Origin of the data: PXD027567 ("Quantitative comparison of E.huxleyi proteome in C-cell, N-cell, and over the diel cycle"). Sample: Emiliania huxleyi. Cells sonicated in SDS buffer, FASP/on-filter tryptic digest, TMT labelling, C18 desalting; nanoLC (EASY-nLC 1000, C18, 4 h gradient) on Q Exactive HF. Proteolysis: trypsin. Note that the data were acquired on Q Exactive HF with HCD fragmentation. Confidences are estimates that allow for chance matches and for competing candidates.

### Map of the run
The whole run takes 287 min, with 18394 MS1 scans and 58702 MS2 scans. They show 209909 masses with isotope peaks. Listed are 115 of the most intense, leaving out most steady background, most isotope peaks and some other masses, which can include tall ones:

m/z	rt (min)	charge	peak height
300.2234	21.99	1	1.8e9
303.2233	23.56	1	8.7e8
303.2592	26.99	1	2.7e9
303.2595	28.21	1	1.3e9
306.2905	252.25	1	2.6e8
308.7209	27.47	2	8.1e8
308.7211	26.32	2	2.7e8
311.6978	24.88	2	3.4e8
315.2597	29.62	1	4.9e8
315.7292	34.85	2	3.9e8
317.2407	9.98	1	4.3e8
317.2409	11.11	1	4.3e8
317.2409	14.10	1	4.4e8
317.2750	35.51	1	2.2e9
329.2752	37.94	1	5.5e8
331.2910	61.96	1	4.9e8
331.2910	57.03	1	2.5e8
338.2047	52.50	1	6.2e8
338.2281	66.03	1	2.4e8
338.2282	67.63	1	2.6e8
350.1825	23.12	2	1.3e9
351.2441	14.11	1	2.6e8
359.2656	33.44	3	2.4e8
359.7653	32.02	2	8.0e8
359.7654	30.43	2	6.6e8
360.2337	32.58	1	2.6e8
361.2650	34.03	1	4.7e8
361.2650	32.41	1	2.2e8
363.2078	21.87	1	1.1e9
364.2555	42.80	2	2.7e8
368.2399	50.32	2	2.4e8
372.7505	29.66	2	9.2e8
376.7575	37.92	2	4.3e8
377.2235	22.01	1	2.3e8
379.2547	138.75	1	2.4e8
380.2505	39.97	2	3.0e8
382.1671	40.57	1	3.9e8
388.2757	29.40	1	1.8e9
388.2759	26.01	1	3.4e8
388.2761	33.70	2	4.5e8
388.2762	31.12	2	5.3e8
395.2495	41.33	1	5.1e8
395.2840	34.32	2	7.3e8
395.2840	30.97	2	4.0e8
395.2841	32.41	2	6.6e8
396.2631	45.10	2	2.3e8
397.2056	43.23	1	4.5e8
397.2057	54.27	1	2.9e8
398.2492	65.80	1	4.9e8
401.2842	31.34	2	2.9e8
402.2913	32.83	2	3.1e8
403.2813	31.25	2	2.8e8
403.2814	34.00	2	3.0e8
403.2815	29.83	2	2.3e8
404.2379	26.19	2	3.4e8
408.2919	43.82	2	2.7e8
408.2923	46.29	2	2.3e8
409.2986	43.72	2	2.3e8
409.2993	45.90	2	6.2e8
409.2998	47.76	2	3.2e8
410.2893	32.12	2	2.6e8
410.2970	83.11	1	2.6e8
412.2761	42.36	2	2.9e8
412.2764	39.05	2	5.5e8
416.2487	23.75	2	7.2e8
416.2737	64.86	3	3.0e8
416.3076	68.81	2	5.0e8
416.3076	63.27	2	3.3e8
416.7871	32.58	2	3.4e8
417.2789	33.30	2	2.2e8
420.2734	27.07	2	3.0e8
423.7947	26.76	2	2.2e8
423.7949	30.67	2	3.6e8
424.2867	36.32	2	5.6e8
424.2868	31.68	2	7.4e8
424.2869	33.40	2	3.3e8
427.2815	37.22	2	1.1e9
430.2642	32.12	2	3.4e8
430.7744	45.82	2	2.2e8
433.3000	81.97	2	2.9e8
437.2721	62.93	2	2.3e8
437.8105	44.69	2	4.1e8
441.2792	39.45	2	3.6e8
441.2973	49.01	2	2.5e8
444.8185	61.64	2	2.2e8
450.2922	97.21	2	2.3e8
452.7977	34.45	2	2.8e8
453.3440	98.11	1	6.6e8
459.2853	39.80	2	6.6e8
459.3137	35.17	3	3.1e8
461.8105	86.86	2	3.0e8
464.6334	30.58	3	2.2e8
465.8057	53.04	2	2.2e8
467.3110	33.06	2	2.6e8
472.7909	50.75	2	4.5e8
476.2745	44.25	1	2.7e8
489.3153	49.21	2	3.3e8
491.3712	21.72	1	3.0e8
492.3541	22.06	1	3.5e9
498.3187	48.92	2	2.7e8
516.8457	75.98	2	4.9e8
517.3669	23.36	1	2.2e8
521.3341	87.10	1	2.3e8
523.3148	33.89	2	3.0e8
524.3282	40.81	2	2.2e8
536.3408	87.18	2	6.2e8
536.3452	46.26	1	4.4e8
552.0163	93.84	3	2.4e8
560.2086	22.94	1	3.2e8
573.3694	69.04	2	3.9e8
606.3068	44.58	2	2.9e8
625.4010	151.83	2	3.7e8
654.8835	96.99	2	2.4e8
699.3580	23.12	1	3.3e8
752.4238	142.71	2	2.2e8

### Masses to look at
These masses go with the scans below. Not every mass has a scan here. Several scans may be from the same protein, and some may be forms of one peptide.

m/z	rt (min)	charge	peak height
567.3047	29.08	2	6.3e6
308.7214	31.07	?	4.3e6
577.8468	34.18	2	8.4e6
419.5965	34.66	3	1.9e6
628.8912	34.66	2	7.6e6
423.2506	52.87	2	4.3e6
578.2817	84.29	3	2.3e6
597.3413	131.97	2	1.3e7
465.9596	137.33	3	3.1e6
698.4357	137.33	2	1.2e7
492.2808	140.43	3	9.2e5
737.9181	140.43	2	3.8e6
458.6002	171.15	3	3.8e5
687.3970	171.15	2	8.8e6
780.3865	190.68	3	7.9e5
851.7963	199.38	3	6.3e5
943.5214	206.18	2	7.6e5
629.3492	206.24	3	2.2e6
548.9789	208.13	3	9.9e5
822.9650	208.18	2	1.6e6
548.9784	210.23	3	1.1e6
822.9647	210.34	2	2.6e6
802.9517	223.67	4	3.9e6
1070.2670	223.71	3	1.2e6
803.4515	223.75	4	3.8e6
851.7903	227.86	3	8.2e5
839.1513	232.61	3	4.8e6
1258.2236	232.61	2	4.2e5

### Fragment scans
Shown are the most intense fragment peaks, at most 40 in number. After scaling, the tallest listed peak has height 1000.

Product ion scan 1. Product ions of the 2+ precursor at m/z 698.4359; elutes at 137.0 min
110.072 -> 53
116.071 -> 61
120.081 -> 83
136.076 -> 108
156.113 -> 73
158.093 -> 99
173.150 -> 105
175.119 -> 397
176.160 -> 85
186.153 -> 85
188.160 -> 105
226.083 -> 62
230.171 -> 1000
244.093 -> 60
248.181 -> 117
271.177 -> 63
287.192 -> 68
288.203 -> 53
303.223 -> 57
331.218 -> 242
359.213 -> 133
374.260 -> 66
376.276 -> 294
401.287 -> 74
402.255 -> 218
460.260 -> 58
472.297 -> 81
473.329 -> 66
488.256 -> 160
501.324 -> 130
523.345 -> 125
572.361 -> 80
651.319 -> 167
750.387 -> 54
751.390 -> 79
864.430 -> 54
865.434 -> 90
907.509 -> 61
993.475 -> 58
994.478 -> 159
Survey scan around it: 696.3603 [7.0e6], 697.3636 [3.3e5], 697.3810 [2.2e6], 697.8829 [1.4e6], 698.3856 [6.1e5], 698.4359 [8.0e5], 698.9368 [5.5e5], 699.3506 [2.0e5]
Matched peaks:
376.276: y1
523.345: y2
331.218: b1
402.255: b2
501.324: b3
572.361: b4
303.223: a1
374.260: a2
473.329: a3
120.081: Imm-F
230.171: tag ion
Sequence: [+229.1629]-TAVATSIFK[+229.1629] 99%
From: Assimilatory sulfite reductase (ferredoxin) (EHUX00137_LOCUS41674, A0A7S3TPT7)

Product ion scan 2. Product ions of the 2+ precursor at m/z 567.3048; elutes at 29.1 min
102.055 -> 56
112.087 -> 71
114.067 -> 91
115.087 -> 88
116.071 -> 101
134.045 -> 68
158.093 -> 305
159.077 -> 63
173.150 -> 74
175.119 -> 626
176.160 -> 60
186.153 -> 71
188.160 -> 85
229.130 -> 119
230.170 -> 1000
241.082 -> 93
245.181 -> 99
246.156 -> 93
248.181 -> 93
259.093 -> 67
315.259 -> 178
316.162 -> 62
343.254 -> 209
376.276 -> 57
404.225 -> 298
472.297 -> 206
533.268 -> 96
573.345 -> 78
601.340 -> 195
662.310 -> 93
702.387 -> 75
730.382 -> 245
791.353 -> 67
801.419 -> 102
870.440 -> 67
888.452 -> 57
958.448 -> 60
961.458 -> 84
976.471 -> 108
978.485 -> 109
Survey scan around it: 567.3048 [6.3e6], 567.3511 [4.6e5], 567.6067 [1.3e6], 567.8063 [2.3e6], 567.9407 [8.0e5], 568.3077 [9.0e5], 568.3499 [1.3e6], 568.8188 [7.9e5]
Matched peaks:
175.119: y1
246.156: y2
404.225: y4
533.268: y5
662.310: y6
791.353: y7
343.254: b1
472.297: b2
601.340: b3
730.382: b4
801.419: b5
888.452: b6
158.093: y1-NH3
229.130: y2-NH3
316.162: y3-NH3
870.440: b6-H2O
315.259: a1
573.345: a3
702.387: a4
159.077: int. AS
241.082: int. EE-H2O
259.093: int. EE
102.055: Imm-E
112.087: Imm-R-NH3
230.170: tag ion
Sequence: [+229.1629]-IEEEASAR 95%
From: Assimilatory sulfite reductase (ferredoxin) (EHUX00137_LOCUS41674, A0A7S3TPT7)

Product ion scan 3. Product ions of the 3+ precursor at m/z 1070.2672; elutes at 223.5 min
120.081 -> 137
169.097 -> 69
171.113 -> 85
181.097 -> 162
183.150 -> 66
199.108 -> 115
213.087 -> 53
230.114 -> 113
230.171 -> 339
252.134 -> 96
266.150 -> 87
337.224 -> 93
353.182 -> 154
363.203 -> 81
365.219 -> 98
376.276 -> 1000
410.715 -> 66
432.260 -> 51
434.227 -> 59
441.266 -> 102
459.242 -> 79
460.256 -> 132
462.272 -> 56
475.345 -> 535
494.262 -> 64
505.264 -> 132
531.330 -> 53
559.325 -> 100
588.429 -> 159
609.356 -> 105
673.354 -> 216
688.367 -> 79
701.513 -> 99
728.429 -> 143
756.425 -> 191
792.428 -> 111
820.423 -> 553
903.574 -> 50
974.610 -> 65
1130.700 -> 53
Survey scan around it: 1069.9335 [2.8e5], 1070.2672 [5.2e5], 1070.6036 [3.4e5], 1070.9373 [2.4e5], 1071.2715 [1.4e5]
Matched peaks:
376.276: y1
475.345: y2
588.429: y3
701.513: y4
903.574: y6
974.610: y7
1130.700: y9
434.227: b2
505.264: b3
673.354: b5
820.423: b6
441.266: b3-CH4SO
609.356: b5-CH4SO
756.425: b6-CH4SO
792.428: a6
169.097: int. AP
171.113: int. AV
181.097: int. TP-H2O
199.108: int. TP
266.150: int. PPA
363.203: int. PPPA
365.219: int. PPAV
460.256: int. PPPPA
462.272: int. PPPAV
494.262: int. PPAVE
559.325: int. PPPPAV
120.081: Imm-F
230.171: tag ion
Sequence: [+229.1629]-GM[+15.9949]APAFPPPPAVETPTATVGVASDLLVK[+229.1629] via the M+1 peak 90%
From: Assimilatory sulfite reductase (ferredoxin) (EHUX00137_LOCUS41674, A0A7S3TPT7)

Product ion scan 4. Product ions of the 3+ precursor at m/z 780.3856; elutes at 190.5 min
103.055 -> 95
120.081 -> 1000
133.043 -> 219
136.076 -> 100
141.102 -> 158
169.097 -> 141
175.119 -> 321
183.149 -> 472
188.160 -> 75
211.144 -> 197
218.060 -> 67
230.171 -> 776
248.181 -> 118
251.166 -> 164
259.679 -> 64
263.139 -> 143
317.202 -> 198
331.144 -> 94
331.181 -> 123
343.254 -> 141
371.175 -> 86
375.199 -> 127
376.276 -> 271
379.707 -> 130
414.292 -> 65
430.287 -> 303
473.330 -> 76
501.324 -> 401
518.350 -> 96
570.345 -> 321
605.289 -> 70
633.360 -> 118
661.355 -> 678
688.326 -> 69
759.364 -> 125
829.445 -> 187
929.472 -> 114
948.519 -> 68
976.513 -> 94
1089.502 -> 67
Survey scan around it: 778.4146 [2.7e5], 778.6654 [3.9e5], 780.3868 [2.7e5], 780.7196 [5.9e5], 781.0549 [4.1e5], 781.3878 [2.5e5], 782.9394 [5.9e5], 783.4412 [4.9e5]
Matched peaks:
175.119: y1
375.199: y3
605.289: y5
317.202: b1
430.287: b2
501.324: b3
661.355: b4
829.445: b6
976.513: b7
688.326: y6-CH4SO
759.364: y7-CH4SO
929.472: y9-CH4SO
1089.502: y10-CH4SO
473.330: a3
633.360: a4
948.519: a7
141.102: int. PA-CO
169.097: int. PA
183.149: int. PL-CO
211.144: int. PL
218.060: int. C[+57.0215]G
331.144: int. LC[+57.0215]G
371.175: int. PLC[+57.0215]
120.081: Imm-F
133.043: Imm-C(cam)
230.171: tag ion
Sequence: [+229.1629]-SIAC[+57.0215]PAFPLC[+57.0215]GLAM[+15.9949]TEAER 99%
From: Assimilatory sulfite reductase (ferredoxin) (EHUX00137_LOCUS41674, A0A7S3TPT7)

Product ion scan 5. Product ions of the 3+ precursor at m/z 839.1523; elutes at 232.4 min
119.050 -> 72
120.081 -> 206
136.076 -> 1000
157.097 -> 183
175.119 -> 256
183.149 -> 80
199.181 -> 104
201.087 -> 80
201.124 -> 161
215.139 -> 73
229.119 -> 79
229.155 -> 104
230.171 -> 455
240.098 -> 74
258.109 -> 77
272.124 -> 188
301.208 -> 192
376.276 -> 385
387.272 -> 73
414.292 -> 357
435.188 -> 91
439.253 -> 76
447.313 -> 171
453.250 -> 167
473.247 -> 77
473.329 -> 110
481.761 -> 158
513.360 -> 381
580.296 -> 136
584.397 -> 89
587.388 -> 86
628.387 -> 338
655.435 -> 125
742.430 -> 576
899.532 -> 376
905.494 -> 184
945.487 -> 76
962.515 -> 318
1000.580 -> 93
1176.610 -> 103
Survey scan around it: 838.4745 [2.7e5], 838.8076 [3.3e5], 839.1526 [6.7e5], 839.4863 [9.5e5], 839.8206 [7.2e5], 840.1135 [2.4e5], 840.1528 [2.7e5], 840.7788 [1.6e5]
Matched peaks:
175.119: y1
387.272: y3
587.388: y5
899.532: y8
1000.580: y9
301.208: b1
414.292: b2
513.360: b3
628.387: b4
742.430: b5
905.494: b6
962.515: b7
1176.610: b9
945.487: b7-NH3
157.097: int. GV
201.124: int. SI
215.139: int. LT
229.119: int. DL
272.124: int. GVD
435.188: int. YGVD
136.076: Imm-Y
230.171: tag ion
Sequence: [+229.1629]-ALVDNYGVDLLLTPSQSIVLR 99%
From: Assimilatory sulfite reductase (ferredoxin) (EHUX00137_LOCUS41674, A0A7S3TPT7)

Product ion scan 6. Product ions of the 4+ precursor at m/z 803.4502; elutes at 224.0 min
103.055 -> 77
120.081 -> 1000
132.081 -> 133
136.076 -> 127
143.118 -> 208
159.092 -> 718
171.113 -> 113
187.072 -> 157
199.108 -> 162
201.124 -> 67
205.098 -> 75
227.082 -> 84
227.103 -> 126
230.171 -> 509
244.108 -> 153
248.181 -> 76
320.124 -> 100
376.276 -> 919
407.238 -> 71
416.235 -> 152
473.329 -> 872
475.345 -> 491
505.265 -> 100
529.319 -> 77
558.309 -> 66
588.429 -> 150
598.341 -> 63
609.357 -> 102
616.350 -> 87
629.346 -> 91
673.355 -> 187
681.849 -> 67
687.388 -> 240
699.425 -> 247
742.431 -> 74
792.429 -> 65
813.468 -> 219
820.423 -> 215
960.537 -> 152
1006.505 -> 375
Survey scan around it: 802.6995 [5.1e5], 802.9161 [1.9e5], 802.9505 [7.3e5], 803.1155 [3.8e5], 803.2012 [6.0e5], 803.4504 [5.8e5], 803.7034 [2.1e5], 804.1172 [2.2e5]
Matched peaks:
376.276: y1
475.345: y2
588.429: y3
505.265: b3
673.355: b5
820.423: b6
609.357: b5-CH4SO
792.429: a6
120.081: Imm-F
230.171: tag ion
Sequence: [+229.1629]-GM[+15.9949]APAFPPPPAVETPTATVGVASDLLVK[+229.1629] via the M+3 peak 60% or other 40%
From: Assimilatory sulfite reductase (ferredoxin) (EHUX00137_LOCUS41674, A0A7S3TPT7), if the peptide is right

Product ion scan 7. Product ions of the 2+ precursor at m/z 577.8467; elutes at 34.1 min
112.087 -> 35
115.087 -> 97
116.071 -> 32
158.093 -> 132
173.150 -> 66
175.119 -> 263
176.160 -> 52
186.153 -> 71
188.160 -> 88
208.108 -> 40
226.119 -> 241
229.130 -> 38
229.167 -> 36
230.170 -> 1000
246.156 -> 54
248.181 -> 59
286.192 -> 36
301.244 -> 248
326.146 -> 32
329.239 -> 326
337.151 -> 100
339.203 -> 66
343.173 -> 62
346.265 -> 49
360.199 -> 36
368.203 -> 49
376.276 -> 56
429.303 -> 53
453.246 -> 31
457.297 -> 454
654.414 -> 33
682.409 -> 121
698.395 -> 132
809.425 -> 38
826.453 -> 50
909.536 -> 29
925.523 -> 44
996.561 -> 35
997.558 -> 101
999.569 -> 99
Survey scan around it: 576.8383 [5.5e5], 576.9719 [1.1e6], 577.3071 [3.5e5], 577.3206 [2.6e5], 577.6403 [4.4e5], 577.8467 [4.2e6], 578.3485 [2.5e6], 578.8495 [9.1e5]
Matched peaks:
175.119: y1
246.156: y2
360.199: y3
698.395: y6
826.453: y7
329.239: b1
457.297: b2
682.409: b4
909.536: b6
158.093: y1-NH3
229.130: y2-NH3
343.173: y3-NH3
809.425: y7-NH3
301.244: a1
429.303: a2
654.414: a4
226.119: int. QP
339.203: int. PQI
453.246: int. PQIN
112.087: Imm-R-NH3
230.170: tag ion
Sequence: [+229.1629]-VQPQINAR 99%
From: Assimilatory sulfite reductase (ferredoxin) (EHUX00137_LOCUS41674, A0A7S3TPT7)

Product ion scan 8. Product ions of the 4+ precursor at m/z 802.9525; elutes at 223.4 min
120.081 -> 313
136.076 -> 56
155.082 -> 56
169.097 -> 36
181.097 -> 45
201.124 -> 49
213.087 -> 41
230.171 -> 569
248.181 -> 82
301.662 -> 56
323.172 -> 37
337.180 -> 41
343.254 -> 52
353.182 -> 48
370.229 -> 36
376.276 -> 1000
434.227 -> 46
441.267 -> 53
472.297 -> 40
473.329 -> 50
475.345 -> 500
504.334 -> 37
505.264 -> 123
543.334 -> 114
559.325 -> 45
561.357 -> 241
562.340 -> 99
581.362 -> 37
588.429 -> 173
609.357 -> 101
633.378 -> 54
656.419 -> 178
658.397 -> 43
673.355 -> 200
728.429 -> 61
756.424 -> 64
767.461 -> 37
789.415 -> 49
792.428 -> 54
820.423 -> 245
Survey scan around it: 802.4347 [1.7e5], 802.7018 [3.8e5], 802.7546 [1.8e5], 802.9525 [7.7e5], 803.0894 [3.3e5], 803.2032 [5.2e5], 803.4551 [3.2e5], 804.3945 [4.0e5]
Matched peaks:
376.276: y1
475.345: y2
588.429: y3
434.227: b2
505.264: b3
673.355: b5
820.423: b6
370.229: b2-CH4SO
441.267: b3-CH4SO
609.357: b5-CH4SO
756.424: b6-CH4SO
792.428: a6
169.097: int. AP
201.124: int. TV
559.325: int. PPPPAV
120.081: Imm-F
230.171: tag ion
Sequence: [+229.1629]-GM[+15.9949]APAFPPPPAVETPTATVGVASDLLVK[+229.1629] via the M+1 peak 90%
From: Assimilatory sulfite reductase (ferredoxin) (EHUX00137_LOCUS41674, A0A7S3TPT7)

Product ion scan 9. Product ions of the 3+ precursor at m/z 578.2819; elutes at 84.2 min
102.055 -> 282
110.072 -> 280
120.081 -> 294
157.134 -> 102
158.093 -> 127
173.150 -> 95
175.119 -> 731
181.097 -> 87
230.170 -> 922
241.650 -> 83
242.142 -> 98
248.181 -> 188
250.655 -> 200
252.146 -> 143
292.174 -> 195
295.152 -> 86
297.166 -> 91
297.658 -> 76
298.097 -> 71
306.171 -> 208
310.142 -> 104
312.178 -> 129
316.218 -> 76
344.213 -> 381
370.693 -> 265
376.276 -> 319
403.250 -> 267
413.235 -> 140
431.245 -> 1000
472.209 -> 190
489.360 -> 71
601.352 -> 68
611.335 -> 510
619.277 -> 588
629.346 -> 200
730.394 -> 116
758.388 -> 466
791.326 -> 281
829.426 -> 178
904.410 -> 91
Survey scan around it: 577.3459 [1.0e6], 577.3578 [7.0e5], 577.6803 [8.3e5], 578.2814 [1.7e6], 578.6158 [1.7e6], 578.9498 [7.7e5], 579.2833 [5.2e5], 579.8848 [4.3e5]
Matched peaks:
175.119: y1
312.178: y2
472.209: y3
619.277: y4
310.142: y4 2+
791.326: y6
904.410: y7
344.213: b1
431.245: b2
629.346: b4
758.388: b5
829.426: b6
158.093: y1-NH3
295.152: y2-NH3
413.235: b2-H2O
611.335: b4-H2O
316.218: a1
403.250: a2
601.352: a4
730.394: a5
298.097: int. C[+57.0215]H
102.055: Imm-E
110.072: Imm-H
120.081: Imm-F
230.170: tag ion
Sequence: [+229.1629]-NSPTEALGDFC[+57.0215]HR 99%
From: Assimilatory sulfite reductase (ferredoxin) (EHUX00137_LOCUS41674, A0A7S3TPT7)

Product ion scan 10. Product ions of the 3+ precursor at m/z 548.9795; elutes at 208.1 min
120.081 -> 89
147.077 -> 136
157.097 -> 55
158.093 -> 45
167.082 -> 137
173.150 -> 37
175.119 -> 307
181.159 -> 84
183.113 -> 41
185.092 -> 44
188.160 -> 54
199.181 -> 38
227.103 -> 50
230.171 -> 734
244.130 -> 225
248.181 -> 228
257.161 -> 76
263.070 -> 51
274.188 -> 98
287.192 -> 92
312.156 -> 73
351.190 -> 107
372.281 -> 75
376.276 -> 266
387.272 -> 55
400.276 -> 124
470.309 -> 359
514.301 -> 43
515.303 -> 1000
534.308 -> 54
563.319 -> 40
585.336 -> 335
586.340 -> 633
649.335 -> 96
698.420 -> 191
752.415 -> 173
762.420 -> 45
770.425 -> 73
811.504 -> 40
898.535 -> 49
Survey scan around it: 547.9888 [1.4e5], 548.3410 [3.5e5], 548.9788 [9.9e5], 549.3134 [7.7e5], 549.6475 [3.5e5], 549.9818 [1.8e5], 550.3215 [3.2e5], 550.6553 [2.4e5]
Matched peaks:
175.119: y1
274.188: y2
387.272: y3
534.308: y4
649.335: y5
762.420: y6
287.192: b1
400.276: b2
515.303: b3
586.340: b4
770.425: b6
158.093: y1-NH3
257.161: y2-NH3
470.309: y4-CH4SO
585.336: y5-CH4SO
698.420: y6-CH4SO
811.504: y7-CH4SO
898.535: y8-CH4SO
752.415: b6-H2O
372.281: a2
157.097: int. PS-CO
167.082: int. PS-H2O
185.092: int. PS
263.070: int. DM[+15.9949]
230.171: tag ion
Sequence: [+229.1629]-GLDAPSLLDM[+15.9949]IVR 99%
From: Assimilatory sulfite reductase (ferredoxin) (EHUX00137_LOCUS41674, A0A7S3TPT7)

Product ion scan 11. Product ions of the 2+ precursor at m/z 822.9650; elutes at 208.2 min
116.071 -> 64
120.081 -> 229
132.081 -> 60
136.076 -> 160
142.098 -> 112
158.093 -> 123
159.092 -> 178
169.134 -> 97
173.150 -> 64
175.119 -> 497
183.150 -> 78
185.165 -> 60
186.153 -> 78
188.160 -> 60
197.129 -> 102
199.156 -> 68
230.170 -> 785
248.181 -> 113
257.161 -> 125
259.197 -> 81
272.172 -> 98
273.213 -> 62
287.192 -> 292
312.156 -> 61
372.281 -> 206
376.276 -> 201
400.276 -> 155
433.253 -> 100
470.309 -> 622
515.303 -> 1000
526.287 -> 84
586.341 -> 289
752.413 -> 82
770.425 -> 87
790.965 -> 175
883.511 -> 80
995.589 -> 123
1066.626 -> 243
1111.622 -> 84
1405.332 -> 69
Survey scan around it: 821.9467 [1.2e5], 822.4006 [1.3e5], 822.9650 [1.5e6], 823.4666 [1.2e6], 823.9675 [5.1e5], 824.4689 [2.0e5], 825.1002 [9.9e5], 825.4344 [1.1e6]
The same neutral mass as scan 10, at another charge and at about the same time. Shared peaks include scan 10's b1, b2, b3, b4, b6 and y1.
Matched peaks:
175.119: y1
287.192: b1
400.276: b2
515.303: b3
586.341: b4
770.425: b6
883.511: b7
1111.622: b9
158.093: y1-NH3
257.161: y2-NH3
470.309: y4-CH4SO
995.589: y9-CH4SO
1066.626: y10-CH4SO
752.413: b6-H2O
259.197: a1
372.281: a2
790.965: p-CH4SO 2+
526.287: int. PSLLD
230.170: tag ion
Sequence: [+229.1629]-GLDAPSLLDM[+15.9949]IVR 99%
From: Assimilatory sulfite reductase (ferredoxin) (EHUX00137_LOCUS41674, A0A7S3TPT7)

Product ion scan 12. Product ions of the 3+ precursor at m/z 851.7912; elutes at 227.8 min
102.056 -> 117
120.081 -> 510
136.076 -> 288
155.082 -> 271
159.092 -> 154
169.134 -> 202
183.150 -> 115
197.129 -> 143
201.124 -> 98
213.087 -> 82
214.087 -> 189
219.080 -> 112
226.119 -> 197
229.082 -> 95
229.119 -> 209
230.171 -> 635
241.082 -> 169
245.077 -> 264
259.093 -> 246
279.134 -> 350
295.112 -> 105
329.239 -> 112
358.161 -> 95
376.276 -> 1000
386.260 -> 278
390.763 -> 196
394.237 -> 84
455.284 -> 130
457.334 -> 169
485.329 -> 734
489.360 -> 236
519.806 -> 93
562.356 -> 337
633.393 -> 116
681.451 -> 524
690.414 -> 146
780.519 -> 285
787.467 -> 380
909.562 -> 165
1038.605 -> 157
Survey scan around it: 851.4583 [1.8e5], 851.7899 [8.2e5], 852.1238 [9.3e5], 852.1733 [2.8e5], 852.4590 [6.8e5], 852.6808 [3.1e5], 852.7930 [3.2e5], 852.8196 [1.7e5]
Matched peaks:
376.276: y1
562.356: y2
633.393: y3
690.414: y4
787.467: y5
394.237: y5 2+
329.239: b1
386.260: b2
485.329: b3
681.451: b5
780.519: b6
909.562: b7
1038.605: b8
457.334: a3
155.082: int. PG
169.134: int. VP-CO
197.129: int. VP
201.124: int. VE-CO
219.080: int. M[+15.9949]A
226.119: int. PGA
229.119: int. VE
241.082: int. EE-H2O
259.093: int. EE
295.112: int. FM[+15.9949]
358.161: int. VEE
102.056: Imm-E
120.081: Imm-F
136.076: Imm-Y
159.092: Imm-W
230.171: tag ion
Sequence: [+229.1629]-VGVPVVEEFM[+15.9949]AAYEPGAWK[+229.1629] 99%
From: Assimilatory sulfite reductase (ferredoxin) (EHUX00137_LOCUS41674, A0A7S3TPT7)

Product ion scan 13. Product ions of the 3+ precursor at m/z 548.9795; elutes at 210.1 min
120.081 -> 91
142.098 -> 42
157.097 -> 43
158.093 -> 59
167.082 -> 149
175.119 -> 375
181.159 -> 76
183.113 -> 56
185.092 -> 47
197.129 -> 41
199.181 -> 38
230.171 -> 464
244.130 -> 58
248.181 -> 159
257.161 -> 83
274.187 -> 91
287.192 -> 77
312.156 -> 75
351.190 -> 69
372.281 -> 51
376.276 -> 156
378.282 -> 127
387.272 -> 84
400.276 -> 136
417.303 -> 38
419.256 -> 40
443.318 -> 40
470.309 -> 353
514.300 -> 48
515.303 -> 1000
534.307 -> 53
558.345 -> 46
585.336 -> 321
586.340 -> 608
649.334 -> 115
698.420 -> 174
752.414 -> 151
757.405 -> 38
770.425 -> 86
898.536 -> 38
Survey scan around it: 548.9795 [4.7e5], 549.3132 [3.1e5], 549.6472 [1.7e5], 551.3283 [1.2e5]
Same precursor as scan 10, but 2 min later. Shared peaks include that scan's b3, b4, b6, y1, y2, y3, y4 and y5.
Matched peaks:
175.119: y1
274.187: y2
387.272: y3
534.307: y4
649.334: y5
287.192: b1
400.276: b2
515.303: b3
586.340: b4
770.425: b6
158.093: y1-NH3
257.161: y2-NH3
470.309: y4-CH4SO
585.336: y5-CH4SO
698.420: y6-CH4SO
898.536: y8-CH4SO
752.414: b6-H2O
372.281: a2
558.345: a4
157.097: int. PS-CO
167.082: int. PS-H2O
185.092: int. PS
230.171: tag ion
Sequence: [+229.1629]-GLDAPSLLDM[+15.9949]IVR 99%
From: Assimilatory sulfite reductase (ferredoxin) (EHUX00137_LOCUS41674, A0A7S3TPT7)

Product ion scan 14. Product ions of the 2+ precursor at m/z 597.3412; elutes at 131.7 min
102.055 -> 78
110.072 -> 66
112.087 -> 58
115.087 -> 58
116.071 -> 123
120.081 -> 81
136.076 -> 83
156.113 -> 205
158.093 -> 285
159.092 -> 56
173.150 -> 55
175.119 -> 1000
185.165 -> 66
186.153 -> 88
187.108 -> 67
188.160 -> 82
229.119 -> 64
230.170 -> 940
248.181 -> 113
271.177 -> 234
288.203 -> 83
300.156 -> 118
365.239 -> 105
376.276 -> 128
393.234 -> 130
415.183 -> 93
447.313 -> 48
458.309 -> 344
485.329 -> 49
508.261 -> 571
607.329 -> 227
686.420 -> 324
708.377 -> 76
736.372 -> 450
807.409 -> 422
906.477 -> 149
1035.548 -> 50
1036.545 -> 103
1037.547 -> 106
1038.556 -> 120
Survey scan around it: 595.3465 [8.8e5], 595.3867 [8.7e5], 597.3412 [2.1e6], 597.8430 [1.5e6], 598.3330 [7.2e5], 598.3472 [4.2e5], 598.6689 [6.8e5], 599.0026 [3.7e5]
Matched peaks:
175.119: y1
288.203: y2
458.309: y4
686.420: y6
393.234: b1
508.261: b2
607.329: b3
736.372: b4
807.409: b5
906.477: b6
158.093: y1-NH3
271.177: y2-NH3
365.239: a1
708.377: a4
229.119: int. VE
300.156: int. VEA
415.183: int. DVEA
102.055: Imm-E
112.087: Imm-R-NH3
136.076: Imm-Y
230.170: tag ion
Sequence: [+229.1629]-YDVEAVLR 99%
From: Assimilatory sulfite reductase (ferredoxin) (EHUX00137_LOCUS41674, A0A7S3TPT7)

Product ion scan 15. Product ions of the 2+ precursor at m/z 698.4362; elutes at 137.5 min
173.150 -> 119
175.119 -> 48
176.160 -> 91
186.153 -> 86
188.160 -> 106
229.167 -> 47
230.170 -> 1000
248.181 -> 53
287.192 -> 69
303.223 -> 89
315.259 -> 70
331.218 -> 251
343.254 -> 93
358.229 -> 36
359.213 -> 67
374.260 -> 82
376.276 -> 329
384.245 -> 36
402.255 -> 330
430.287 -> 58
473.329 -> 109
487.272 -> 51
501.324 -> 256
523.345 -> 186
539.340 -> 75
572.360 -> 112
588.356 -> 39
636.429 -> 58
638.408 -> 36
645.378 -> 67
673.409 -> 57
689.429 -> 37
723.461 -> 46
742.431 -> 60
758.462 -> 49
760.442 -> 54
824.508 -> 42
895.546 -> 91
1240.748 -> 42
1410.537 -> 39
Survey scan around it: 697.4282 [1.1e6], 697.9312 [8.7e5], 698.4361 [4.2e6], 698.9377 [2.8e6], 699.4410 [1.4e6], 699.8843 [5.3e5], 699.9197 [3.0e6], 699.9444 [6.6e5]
Same precursor as scan 1. Recurring here: that scan's b1, b2, b3, b4, y1 and y2.
Matched peaks:
376.276: y1
523.345: y2
636.429: y3
723.461: y4
824.508: y5
895.546: y6
331.218: b1
402.255: b2
501.324: b3
572.360: b4
673.409: b5
760.442: b6
384.245: b2-H2O
742.431: b6-H2O
303.223: a1
374.260: a2
473.329: a3
689.429: p-H2O 2+
230.170: tag ion
Sequence: [+229.1629]-TAVATSIFK[+229.1629] 99%
From: Assimilatory sulfite reductase (ferredoxin) (EHUX00137_LOCUS41674, A0A7S3TPT7)

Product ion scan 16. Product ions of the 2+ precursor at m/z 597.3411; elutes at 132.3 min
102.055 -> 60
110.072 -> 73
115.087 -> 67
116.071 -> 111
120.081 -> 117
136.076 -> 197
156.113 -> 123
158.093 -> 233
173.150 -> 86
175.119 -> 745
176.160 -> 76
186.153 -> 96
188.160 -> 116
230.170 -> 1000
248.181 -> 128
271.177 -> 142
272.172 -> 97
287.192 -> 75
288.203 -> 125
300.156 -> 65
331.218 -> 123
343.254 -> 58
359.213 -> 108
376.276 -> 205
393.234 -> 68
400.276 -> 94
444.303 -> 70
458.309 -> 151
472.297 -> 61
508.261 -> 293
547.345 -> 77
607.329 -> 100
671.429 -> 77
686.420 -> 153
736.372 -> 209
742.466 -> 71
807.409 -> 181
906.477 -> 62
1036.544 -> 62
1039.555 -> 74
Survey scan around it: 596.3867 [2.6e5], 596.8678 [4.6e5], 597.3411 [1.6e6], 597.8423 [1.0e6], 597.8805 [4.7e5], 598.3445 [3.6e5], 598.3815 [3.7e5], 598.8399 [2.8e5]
The same precursor as scan 14. Recurring here: scan 14's b3, b4, b5, b6, y1, y2, y4 and y6.
Matched peaks:
175.119: y1
288.203: y2
458.309: y4
686.420: y6
393.234: b1
508.261: b2
607.329: b3
736.372: b4
807.409: b5
906.477: b6
158.093: y1-NH3
271.177: y2-NH3
300.156: int. VEA
102.055: Imm-E
136.076: Imm-Y
230.170: tag ion
Sequence: [+229.1629]-YDVEAVLR 99%
From: Assimilatory sulfite reductase (ferredoxin) (EHUX00137_LOCUS41674, A0A7S3TPT7)

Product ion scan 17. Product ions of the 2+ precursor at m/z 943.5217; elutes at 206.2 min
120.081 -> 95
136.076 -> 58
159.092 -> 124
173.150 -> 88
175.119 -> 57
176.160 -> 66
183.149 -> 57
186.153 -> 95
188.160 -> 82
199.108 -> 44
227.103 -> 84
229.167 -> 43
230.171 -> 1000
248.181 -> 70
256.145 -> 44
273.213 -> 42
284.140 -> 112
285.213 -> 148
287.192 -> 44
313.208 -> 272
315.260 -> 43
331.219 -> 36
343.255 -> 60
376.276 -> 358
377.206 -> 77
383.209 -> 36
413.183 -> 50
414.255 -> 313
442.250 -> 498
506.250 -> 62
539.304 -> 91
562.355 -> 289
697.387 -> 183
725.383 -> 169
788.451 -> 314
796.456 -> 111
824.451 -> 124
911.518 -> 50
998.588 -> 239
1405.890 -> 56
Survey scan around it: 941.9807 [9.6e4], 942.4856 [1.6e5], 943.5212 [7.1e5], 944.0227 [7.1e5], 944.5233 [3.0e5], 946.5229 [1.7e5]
Matched peaks:
376.276: y1
562.355: y2
788.451: y4
998.588: y6
377.206: b1
506.250: b2
442.250: b2-CH4SO
539.304: b3-CH4SO
725.383: b4-CH4SO
824.451: b5-CH4SO
911.518: p-CH4SO 2+
383.209: int. PWV
413.183: int. EPW
159.092: Imm-W
230.171: tag ion
Sequence: [+229.1629]-M[+15.9949]EPWVPLPEWK[+229.1629] 99%
From: Assimilatory sulfite reductase (ferredoxin) (EHUX00137_LOCUS41674, A0A7S3TPT7)

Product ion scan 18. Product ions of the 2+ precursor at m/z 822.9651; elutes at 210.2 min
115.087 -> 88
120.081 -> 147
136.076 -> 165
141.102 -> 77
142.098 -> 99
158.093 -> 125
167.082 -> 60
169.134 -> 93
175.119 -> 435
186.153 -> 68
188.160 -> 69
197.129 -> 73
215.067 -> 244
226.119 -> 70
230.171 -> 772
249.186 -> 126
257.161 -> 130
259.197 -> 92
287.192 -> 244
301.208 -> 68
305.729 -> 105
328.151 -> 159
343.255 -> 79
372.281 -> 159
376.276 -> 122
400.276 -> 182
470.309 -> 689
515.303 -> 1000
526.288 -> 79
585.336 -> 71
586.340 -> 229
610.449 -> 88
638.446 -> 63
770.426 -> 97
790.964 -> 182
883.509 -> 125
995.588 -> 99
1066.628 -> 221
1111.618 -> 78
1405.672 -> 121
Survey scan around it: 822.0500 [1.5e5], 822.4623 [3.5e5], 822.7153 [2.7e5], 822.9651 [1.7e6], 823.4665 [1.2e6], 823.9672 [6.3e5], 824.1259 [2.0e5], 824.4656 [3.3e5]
The same precursor as scan 11, but 2 min later. The peaks in common include scan 11's b1, b2, b3, b4, b6, b7, b9 and y1.
Matched peaks:
175.119: y1
287.192: b1
400.276: b2
515.303: b3
586.340: b4
770.426: b6
883.509: b7
1111.618: b9
158.093: y1-NH3
257.161: y2-NH3
470.309: y4-CH4SO
585.336: y5-CH4SO
995.588: y9-CH4SO
1066.628: y10-CH4SO
259.197: a1
372.281: a2
790.964: p-CH4SO 2+
526.288: int. PSLLD
230.171: tag ion
Sequence: [+229.1629]-GLDAPSLLDM[+15.9949]IVR 99%
From: Assimilatory sulfite reductase (ferredoxin) (EHUX00137_LOCUS41674, A0A7S3TPT7)

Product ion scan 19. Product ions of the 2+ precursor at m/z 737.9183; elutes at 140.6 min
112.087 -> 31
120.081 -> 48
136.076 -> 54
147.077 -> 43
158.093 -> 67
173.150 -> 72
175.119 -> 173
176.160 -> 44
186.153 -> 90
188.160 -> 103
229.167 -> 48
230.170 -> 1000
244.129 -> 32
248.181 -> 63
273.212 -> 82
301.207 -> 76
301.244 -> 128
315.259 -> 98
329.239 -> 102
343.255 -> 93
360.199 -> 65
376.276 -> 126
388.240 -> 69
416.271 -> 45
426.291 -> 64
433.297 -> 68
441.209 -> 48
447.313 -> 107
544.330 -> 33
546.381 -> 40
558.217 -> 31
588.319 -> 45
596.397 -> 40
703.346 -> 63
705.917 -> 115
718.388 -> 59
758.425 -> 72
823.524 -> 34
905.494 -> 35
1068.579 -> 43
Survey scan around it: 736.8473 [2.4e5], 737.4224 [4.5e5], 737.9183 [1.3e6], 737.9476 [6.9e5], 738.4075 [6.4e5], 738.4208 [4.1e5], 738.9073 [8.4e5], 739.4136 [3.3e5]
Matched peaks:
175.119: y1
360.199: y3
588.319: y5
343.255: b1
158.093: y1-NH3
1068.579: y10-CH4SO
426.291: b2-CH4SO
596.397: b4-CH4SO
823.524: b6-CH4SO
315.259: a1
705.917: p-CH4SO 2+
112.087: Imm-R-NH3
230.170: tag ion
Sequence: [+229.1629]-LM[+15.9949]LGINVEQGR 90%
From: Assimilatory sulfite reductase (ferredoxin) (EHUX00137_LOCUS41674, A0A7S3TPT7)

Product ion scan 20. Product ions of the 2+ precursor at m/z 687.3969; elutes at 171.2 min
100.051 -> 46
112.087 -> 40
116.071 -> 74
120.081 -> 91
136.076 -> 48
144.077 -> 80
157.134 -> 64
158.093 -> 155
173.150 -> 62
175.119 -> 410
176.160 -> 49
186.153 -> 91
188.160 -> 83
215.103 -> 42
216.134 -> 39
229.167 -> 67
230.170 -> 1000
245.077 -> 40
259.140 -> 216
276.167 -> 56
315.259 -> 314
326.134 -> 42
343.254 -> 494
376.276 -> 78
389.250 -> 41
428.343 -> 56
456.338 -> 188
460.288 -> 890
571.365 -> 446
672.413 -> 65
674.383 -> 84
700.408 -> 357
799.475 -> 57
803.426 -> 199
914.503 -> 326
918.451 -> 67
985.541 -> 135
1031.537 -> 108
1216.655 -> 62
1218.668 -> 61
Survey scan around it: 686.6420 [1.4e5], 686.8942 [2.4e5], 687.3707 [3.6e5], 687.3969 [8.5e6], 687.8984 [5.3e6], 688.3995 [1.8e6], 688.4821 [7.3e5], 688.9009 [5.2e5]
Matched peaks:
175.119: y1
276.167: y2
389.250: y3
460.288: y4
674.383: y6
803.426: y7
918.451: y8
1031.537: y9
343.254: b1
456.338: b2
571.365: b3
700.408: b4
799.475: b5
914.503: b6
985.541: b7
158.093: y1-NH3
259.140: y2-NH3
315.259: a1
428.343: a2
672.413: a4
215.103: int. VD
245.077: int. DE
112.087: Imm-R-NH3
230.170: tag ion
Sequence: [+229.1629]-LIDEVDAITR 99%
From: Assimilatory sulfite reductase (ferredoxin) (EHUX00137_LOCUS41674, A0A7S3TPT7)

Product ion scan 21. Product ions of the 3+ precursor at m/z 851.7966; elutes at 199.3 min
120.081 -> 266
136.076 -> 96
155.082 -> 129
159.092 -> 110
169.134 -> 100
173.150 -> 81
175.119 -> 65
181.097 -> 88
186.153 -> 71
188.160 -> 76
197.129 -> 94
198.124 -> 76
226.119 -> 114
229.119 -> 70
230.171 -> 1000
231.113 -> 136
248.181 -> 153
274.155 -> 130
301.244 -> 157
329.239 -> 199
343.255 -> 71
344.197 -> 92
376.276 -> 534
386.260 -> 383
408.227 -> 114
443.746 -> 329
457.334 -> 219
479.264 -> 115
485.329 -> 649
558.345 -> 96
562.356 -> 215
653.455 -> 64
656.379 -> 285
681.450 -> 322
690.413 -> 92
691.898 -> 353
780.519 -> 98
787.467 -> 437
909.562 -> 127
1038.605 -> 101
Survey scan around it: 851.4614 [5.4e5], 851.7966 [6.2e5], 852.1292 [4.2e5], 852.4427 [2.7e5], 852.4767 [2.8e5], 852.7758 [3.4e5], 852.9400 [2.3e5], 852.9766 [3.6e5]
The same precursor as scan 12, but 29 min earlier. The peaks in common include that scan's b5, b6, b7, b8, y1, y2, y4 and y5.
Matched peaks:
376.276: y1
562.356: y2
690.413: y4
787.467: y5
329.239: b1
386.260: b2
485.329: b3
681.450: b5
780.519: b6
909.562: b7
1038.605: b8
301.244: a1
457.334: a3
653.455: a5
155.082: int. PG
169.134: int. VP-CO
197.129: int. VP
226.119: int. PGA
229.119: int. VE
120.081: Imm-F
136.076: Imm-Y
159.092: Imm-W
230.171: tag ion
Sequence: [+229.1629]-VGVPVVEEFM[+15.9949]AAYEPGAWK[+229.1629] 90%
From: Assimilatory sulfite reductase (ferredoxin) (EHUX00137_LOCUS41674, A0A7S3TPT7)

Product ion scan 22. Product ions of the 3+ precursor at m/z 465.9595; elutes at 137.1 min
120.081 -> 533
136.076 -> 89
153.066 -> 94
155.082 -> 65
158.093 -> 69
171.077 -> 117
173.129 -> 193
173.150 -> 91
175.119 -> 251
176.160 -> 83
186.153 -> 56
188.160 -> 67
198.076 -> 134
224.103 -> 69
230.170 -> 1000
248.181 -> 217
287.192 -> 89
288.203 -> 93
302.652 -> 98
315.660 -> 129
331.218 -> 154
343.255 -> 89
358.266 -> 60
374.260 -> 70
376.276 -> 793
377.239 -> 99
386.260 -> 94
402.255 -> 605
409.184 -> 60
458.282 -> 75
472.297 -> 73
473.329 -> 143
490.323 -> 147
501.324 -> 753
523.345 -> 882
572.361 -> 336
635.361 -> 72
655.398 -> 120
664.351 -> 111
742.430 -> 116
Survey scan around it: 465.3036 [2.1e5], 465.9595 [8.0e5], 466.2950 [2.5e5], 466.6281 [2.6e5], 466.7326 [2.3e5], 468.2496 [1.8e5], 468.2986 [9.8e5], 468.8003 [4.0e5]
Same neutral mass as scan 1, at another charge and at about the same time. Shared peaks include scan 1's b1, b2, b3, b4, y1 and y2.
Matched peaks:
376.276: y1
523.345: y2
331.218: b1
402.255: b2
501.324: b3
572.361: b4
358.266: y1-H2O
655.398: b5-H2O
742.430: b6-H2O
374.260: a2
473.329: a3
120.081: Imm-F
230.170: tag ion
Sequence: [+229.1629]-TAVATSIFK[+229.1629] 99%
From: Assimilatory sulfite reductase (ferredoxin) (EHUX00137_LOCUS41674, A0A7S3TPT7)

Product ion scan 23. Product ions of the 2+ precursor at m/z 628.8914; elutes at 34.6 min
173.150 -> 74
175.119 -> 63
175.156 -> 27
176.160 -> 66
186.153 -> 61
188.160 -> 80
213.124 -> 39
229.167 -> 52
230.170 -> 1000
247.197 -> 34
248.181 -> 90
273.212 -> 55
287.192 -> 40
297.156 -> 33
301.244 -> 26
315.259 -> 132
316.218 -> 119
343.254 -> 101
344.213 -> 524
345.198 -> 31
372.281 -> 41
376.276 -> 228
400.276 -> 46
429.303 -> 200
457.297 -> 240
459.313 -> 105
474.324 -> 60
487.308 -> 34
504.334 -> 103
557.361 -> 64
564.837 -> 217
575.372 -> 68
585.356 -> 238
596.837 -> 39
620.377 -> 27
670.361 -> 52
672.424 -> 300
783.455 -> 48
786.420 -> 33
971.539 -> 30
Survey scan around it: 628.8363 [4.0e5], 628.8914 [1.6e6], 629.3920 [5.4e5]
Matched peaks:
376.276: y1
504.334: y2
575.372: y3
672.424: y4
344.213: b1
457.297: b2
585.356: b3
487.308: y2-NH3
783.455: y5-NH3
316.218: a1
429.303: a2
557.361: a3
620.377: p-NH3 2+
297.156: int. QPA
230.170: tag ion
Sequence: [+229.1629]-NIQPAQK[+229.1629] 99%
From: Assimilatory sulfite reductase (ferredoxin) (EHUX00137_LOCUS41674, A0A7S3TPT7)

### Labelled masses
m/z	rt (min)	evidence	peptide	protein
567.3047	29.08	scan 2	[+229.1629]-IEEEASAR	Assimilatory sulfite reductase (ferredoxin) (A0A7S3TPT7)
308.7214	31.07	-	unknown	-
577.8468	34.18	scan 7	[+229.1629]-VQPQINAR	Assimilatory sulfite reductase (ferredoxin) (A0A7S3TPT7)
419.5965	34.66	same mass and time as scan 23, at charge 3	[+229.1629]-NIQPAQK[+229.1629]	Assimilatory sulfite reductase (ferredoxin) (A0A7S3TPT7)
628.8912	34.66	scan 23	[+229.1629]-NIQPAQK[+229.1629]	Assimilatory sulfite reductase (ferredoxin) (A0A7S3TPT7)
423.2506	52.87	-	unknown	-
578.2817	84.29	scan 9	[+229.1629]-NSPTEALGDFC[+57.0215]HR	Assimilatory sulfite reductase (ferredoxin) (A0A7S3TPT7)
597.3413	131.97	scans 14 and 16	[+229.1629]-YDVEAVLR	Assimilatory sulfite reductase (ferredoxin) (A0A7S3TPT7)
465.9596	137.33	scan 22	[+229.1629]-TAVATSIFK[+229.1629]	Assimilatory sulfite reductase (ferredoxin) (A0A7S3TPT7)
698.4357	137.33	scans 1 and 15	[+229.1629]-TAVATSIFK[+229.1629]	Assimilatory sulfite reductase (ferredoxin) (A0A7S3TPT7)
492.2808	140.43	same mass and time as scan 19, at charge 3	[+229.1629]-LM[+15.9949]LGINVEQGR	Assimilatory sulfite reductase (ferredoxin) (A0A7S3TPT7)
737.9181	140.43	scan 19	[+229.1629]-LM[+15.9949]LGINVEQGR	Assimilatory sulfite reductase (ferredoxin) (A0A7S3TPT7)
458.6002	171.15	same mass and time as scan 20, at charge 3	[+229.1629]-LIDEVDAITR	Assimilatory sulfite reductase (ferredoxin) (A0A7S3TPT7)
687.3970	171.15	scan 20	[+229.1629]-LIDEVDAITR	Assimilatory sulfite reductase (ferredoxin) (A0A7S3TPT7)
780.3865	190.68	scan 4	[+229.1629]-SIAC[+57.0215]PAFPLC[+57.0215]GLAM[+15.9949]TEAER	Assimilatory sulfite reductase (ferredoxin) (A0A7S3TPT7)
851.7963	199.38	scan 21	[+229.1629]-VGVPVVEEFM[+15.9949]AAYEPGAWK[+229.1629]	Assimilatory sulfite reductase (ferredoxin) (A0A7S3TPT7)
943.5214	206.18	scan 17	[+229.1629]-M[+15.9949]EPWVPLPEWK[+229.1629]	Assimilatory sulfite reductase (ferredoxin) (A0A7S3TPT7)
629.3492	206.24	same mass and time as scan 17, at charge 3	[+229.1629]-M[+15.9949]EPWVPLPEWK[+229.1629]	Assimilatory sulfite reductase (ferredoxin) (A0A7S3TPT7)
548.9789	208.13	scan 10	[+229.1629]-GLDAPSLLDM[+15.9949]IVR	Assimilatory sulfite reductase (ferredoxin) (A0A7S3TPT7)
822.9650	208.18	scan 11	[+229.1629]-GLDAPSLLDM[+15.9949]IVR	Assimilatory sulfite reductase (ferredoxin) (A0A7S3TPT7)
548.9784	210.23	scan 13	[+229.1629]-GLDAPSLLDM[+15.9949]IVR	Assimilatory sulfite reductase (ferredoxin) (A0A7S3TPT7)
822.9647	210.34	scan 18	[+229.1629]-GLDAPSLLDM[+15.9949]IVR	Assimilatory sulfite reductase (ferredoxin) (A0A7S3TPT7)
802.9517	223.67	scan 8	[+229.1629]-GM[+15.9949]APAFPPPPAVETPTATVGVASDLLVK[+229.1629] via the M+1 peak	Assimilatory sulfite reductase (ferredoxin) (A0A7S3TPT7)
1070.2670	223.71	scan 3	[+229.1629]-GM[+15.9949]APAFPPPPAVETPTATVGVASDLLVK[+229.1629] via the M+1 peak	Assimilatory sulfite reductase (ferredoxin) (A0A7S3TPT7)
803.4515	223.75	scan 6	[+229.1629]-GM[+15.9949]APAFPPPPAVETPTATVGVASDLLVK[+229.1629] via the M+3 peak (uncertain)	Assimilatory sulfite reductase (ferredoxin) (A0A7S3TPT7), if the peptide is right
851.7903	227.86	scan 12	[+229.1629]-VGVPVVEEFM[+15.9949]AAYEPGAWK[+229.1629]	Assimilatory sulfite reductase (ferredoxin) (A0A7S3TPT7)
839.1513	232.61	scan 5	[+229.1629]-ALVDNYGVDLLLTPSQSIVLR	Assimilatory sulfite reductase (ferredoxin) (A0A7S3TPT7)
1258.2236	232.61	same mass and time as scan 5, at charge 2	[+229.1629]-ALVDNYGVDLLLTPSQSIVLR	Assimilatory sulfite reductase (ferredoxin) (A0A7S3TPT7)

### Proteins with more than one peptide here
- Scans 1, 2, 3, 4, 5, 7, 8, 9, 10, 11, 12, 13, 14, 15, 16, 17, 18, 19, 20, 21, 22 and 23: 14 peptides of Assimilatory sulfite reductase (ferredoxin) (EHUX00137_LOCUS41674, A0A7S3TPT7). These scans cover residues 416-426, 441-451, 466-501, 507-516, 518-544, 602-610 and 632-712 of its 717 residues. Scan 6 may belong here too.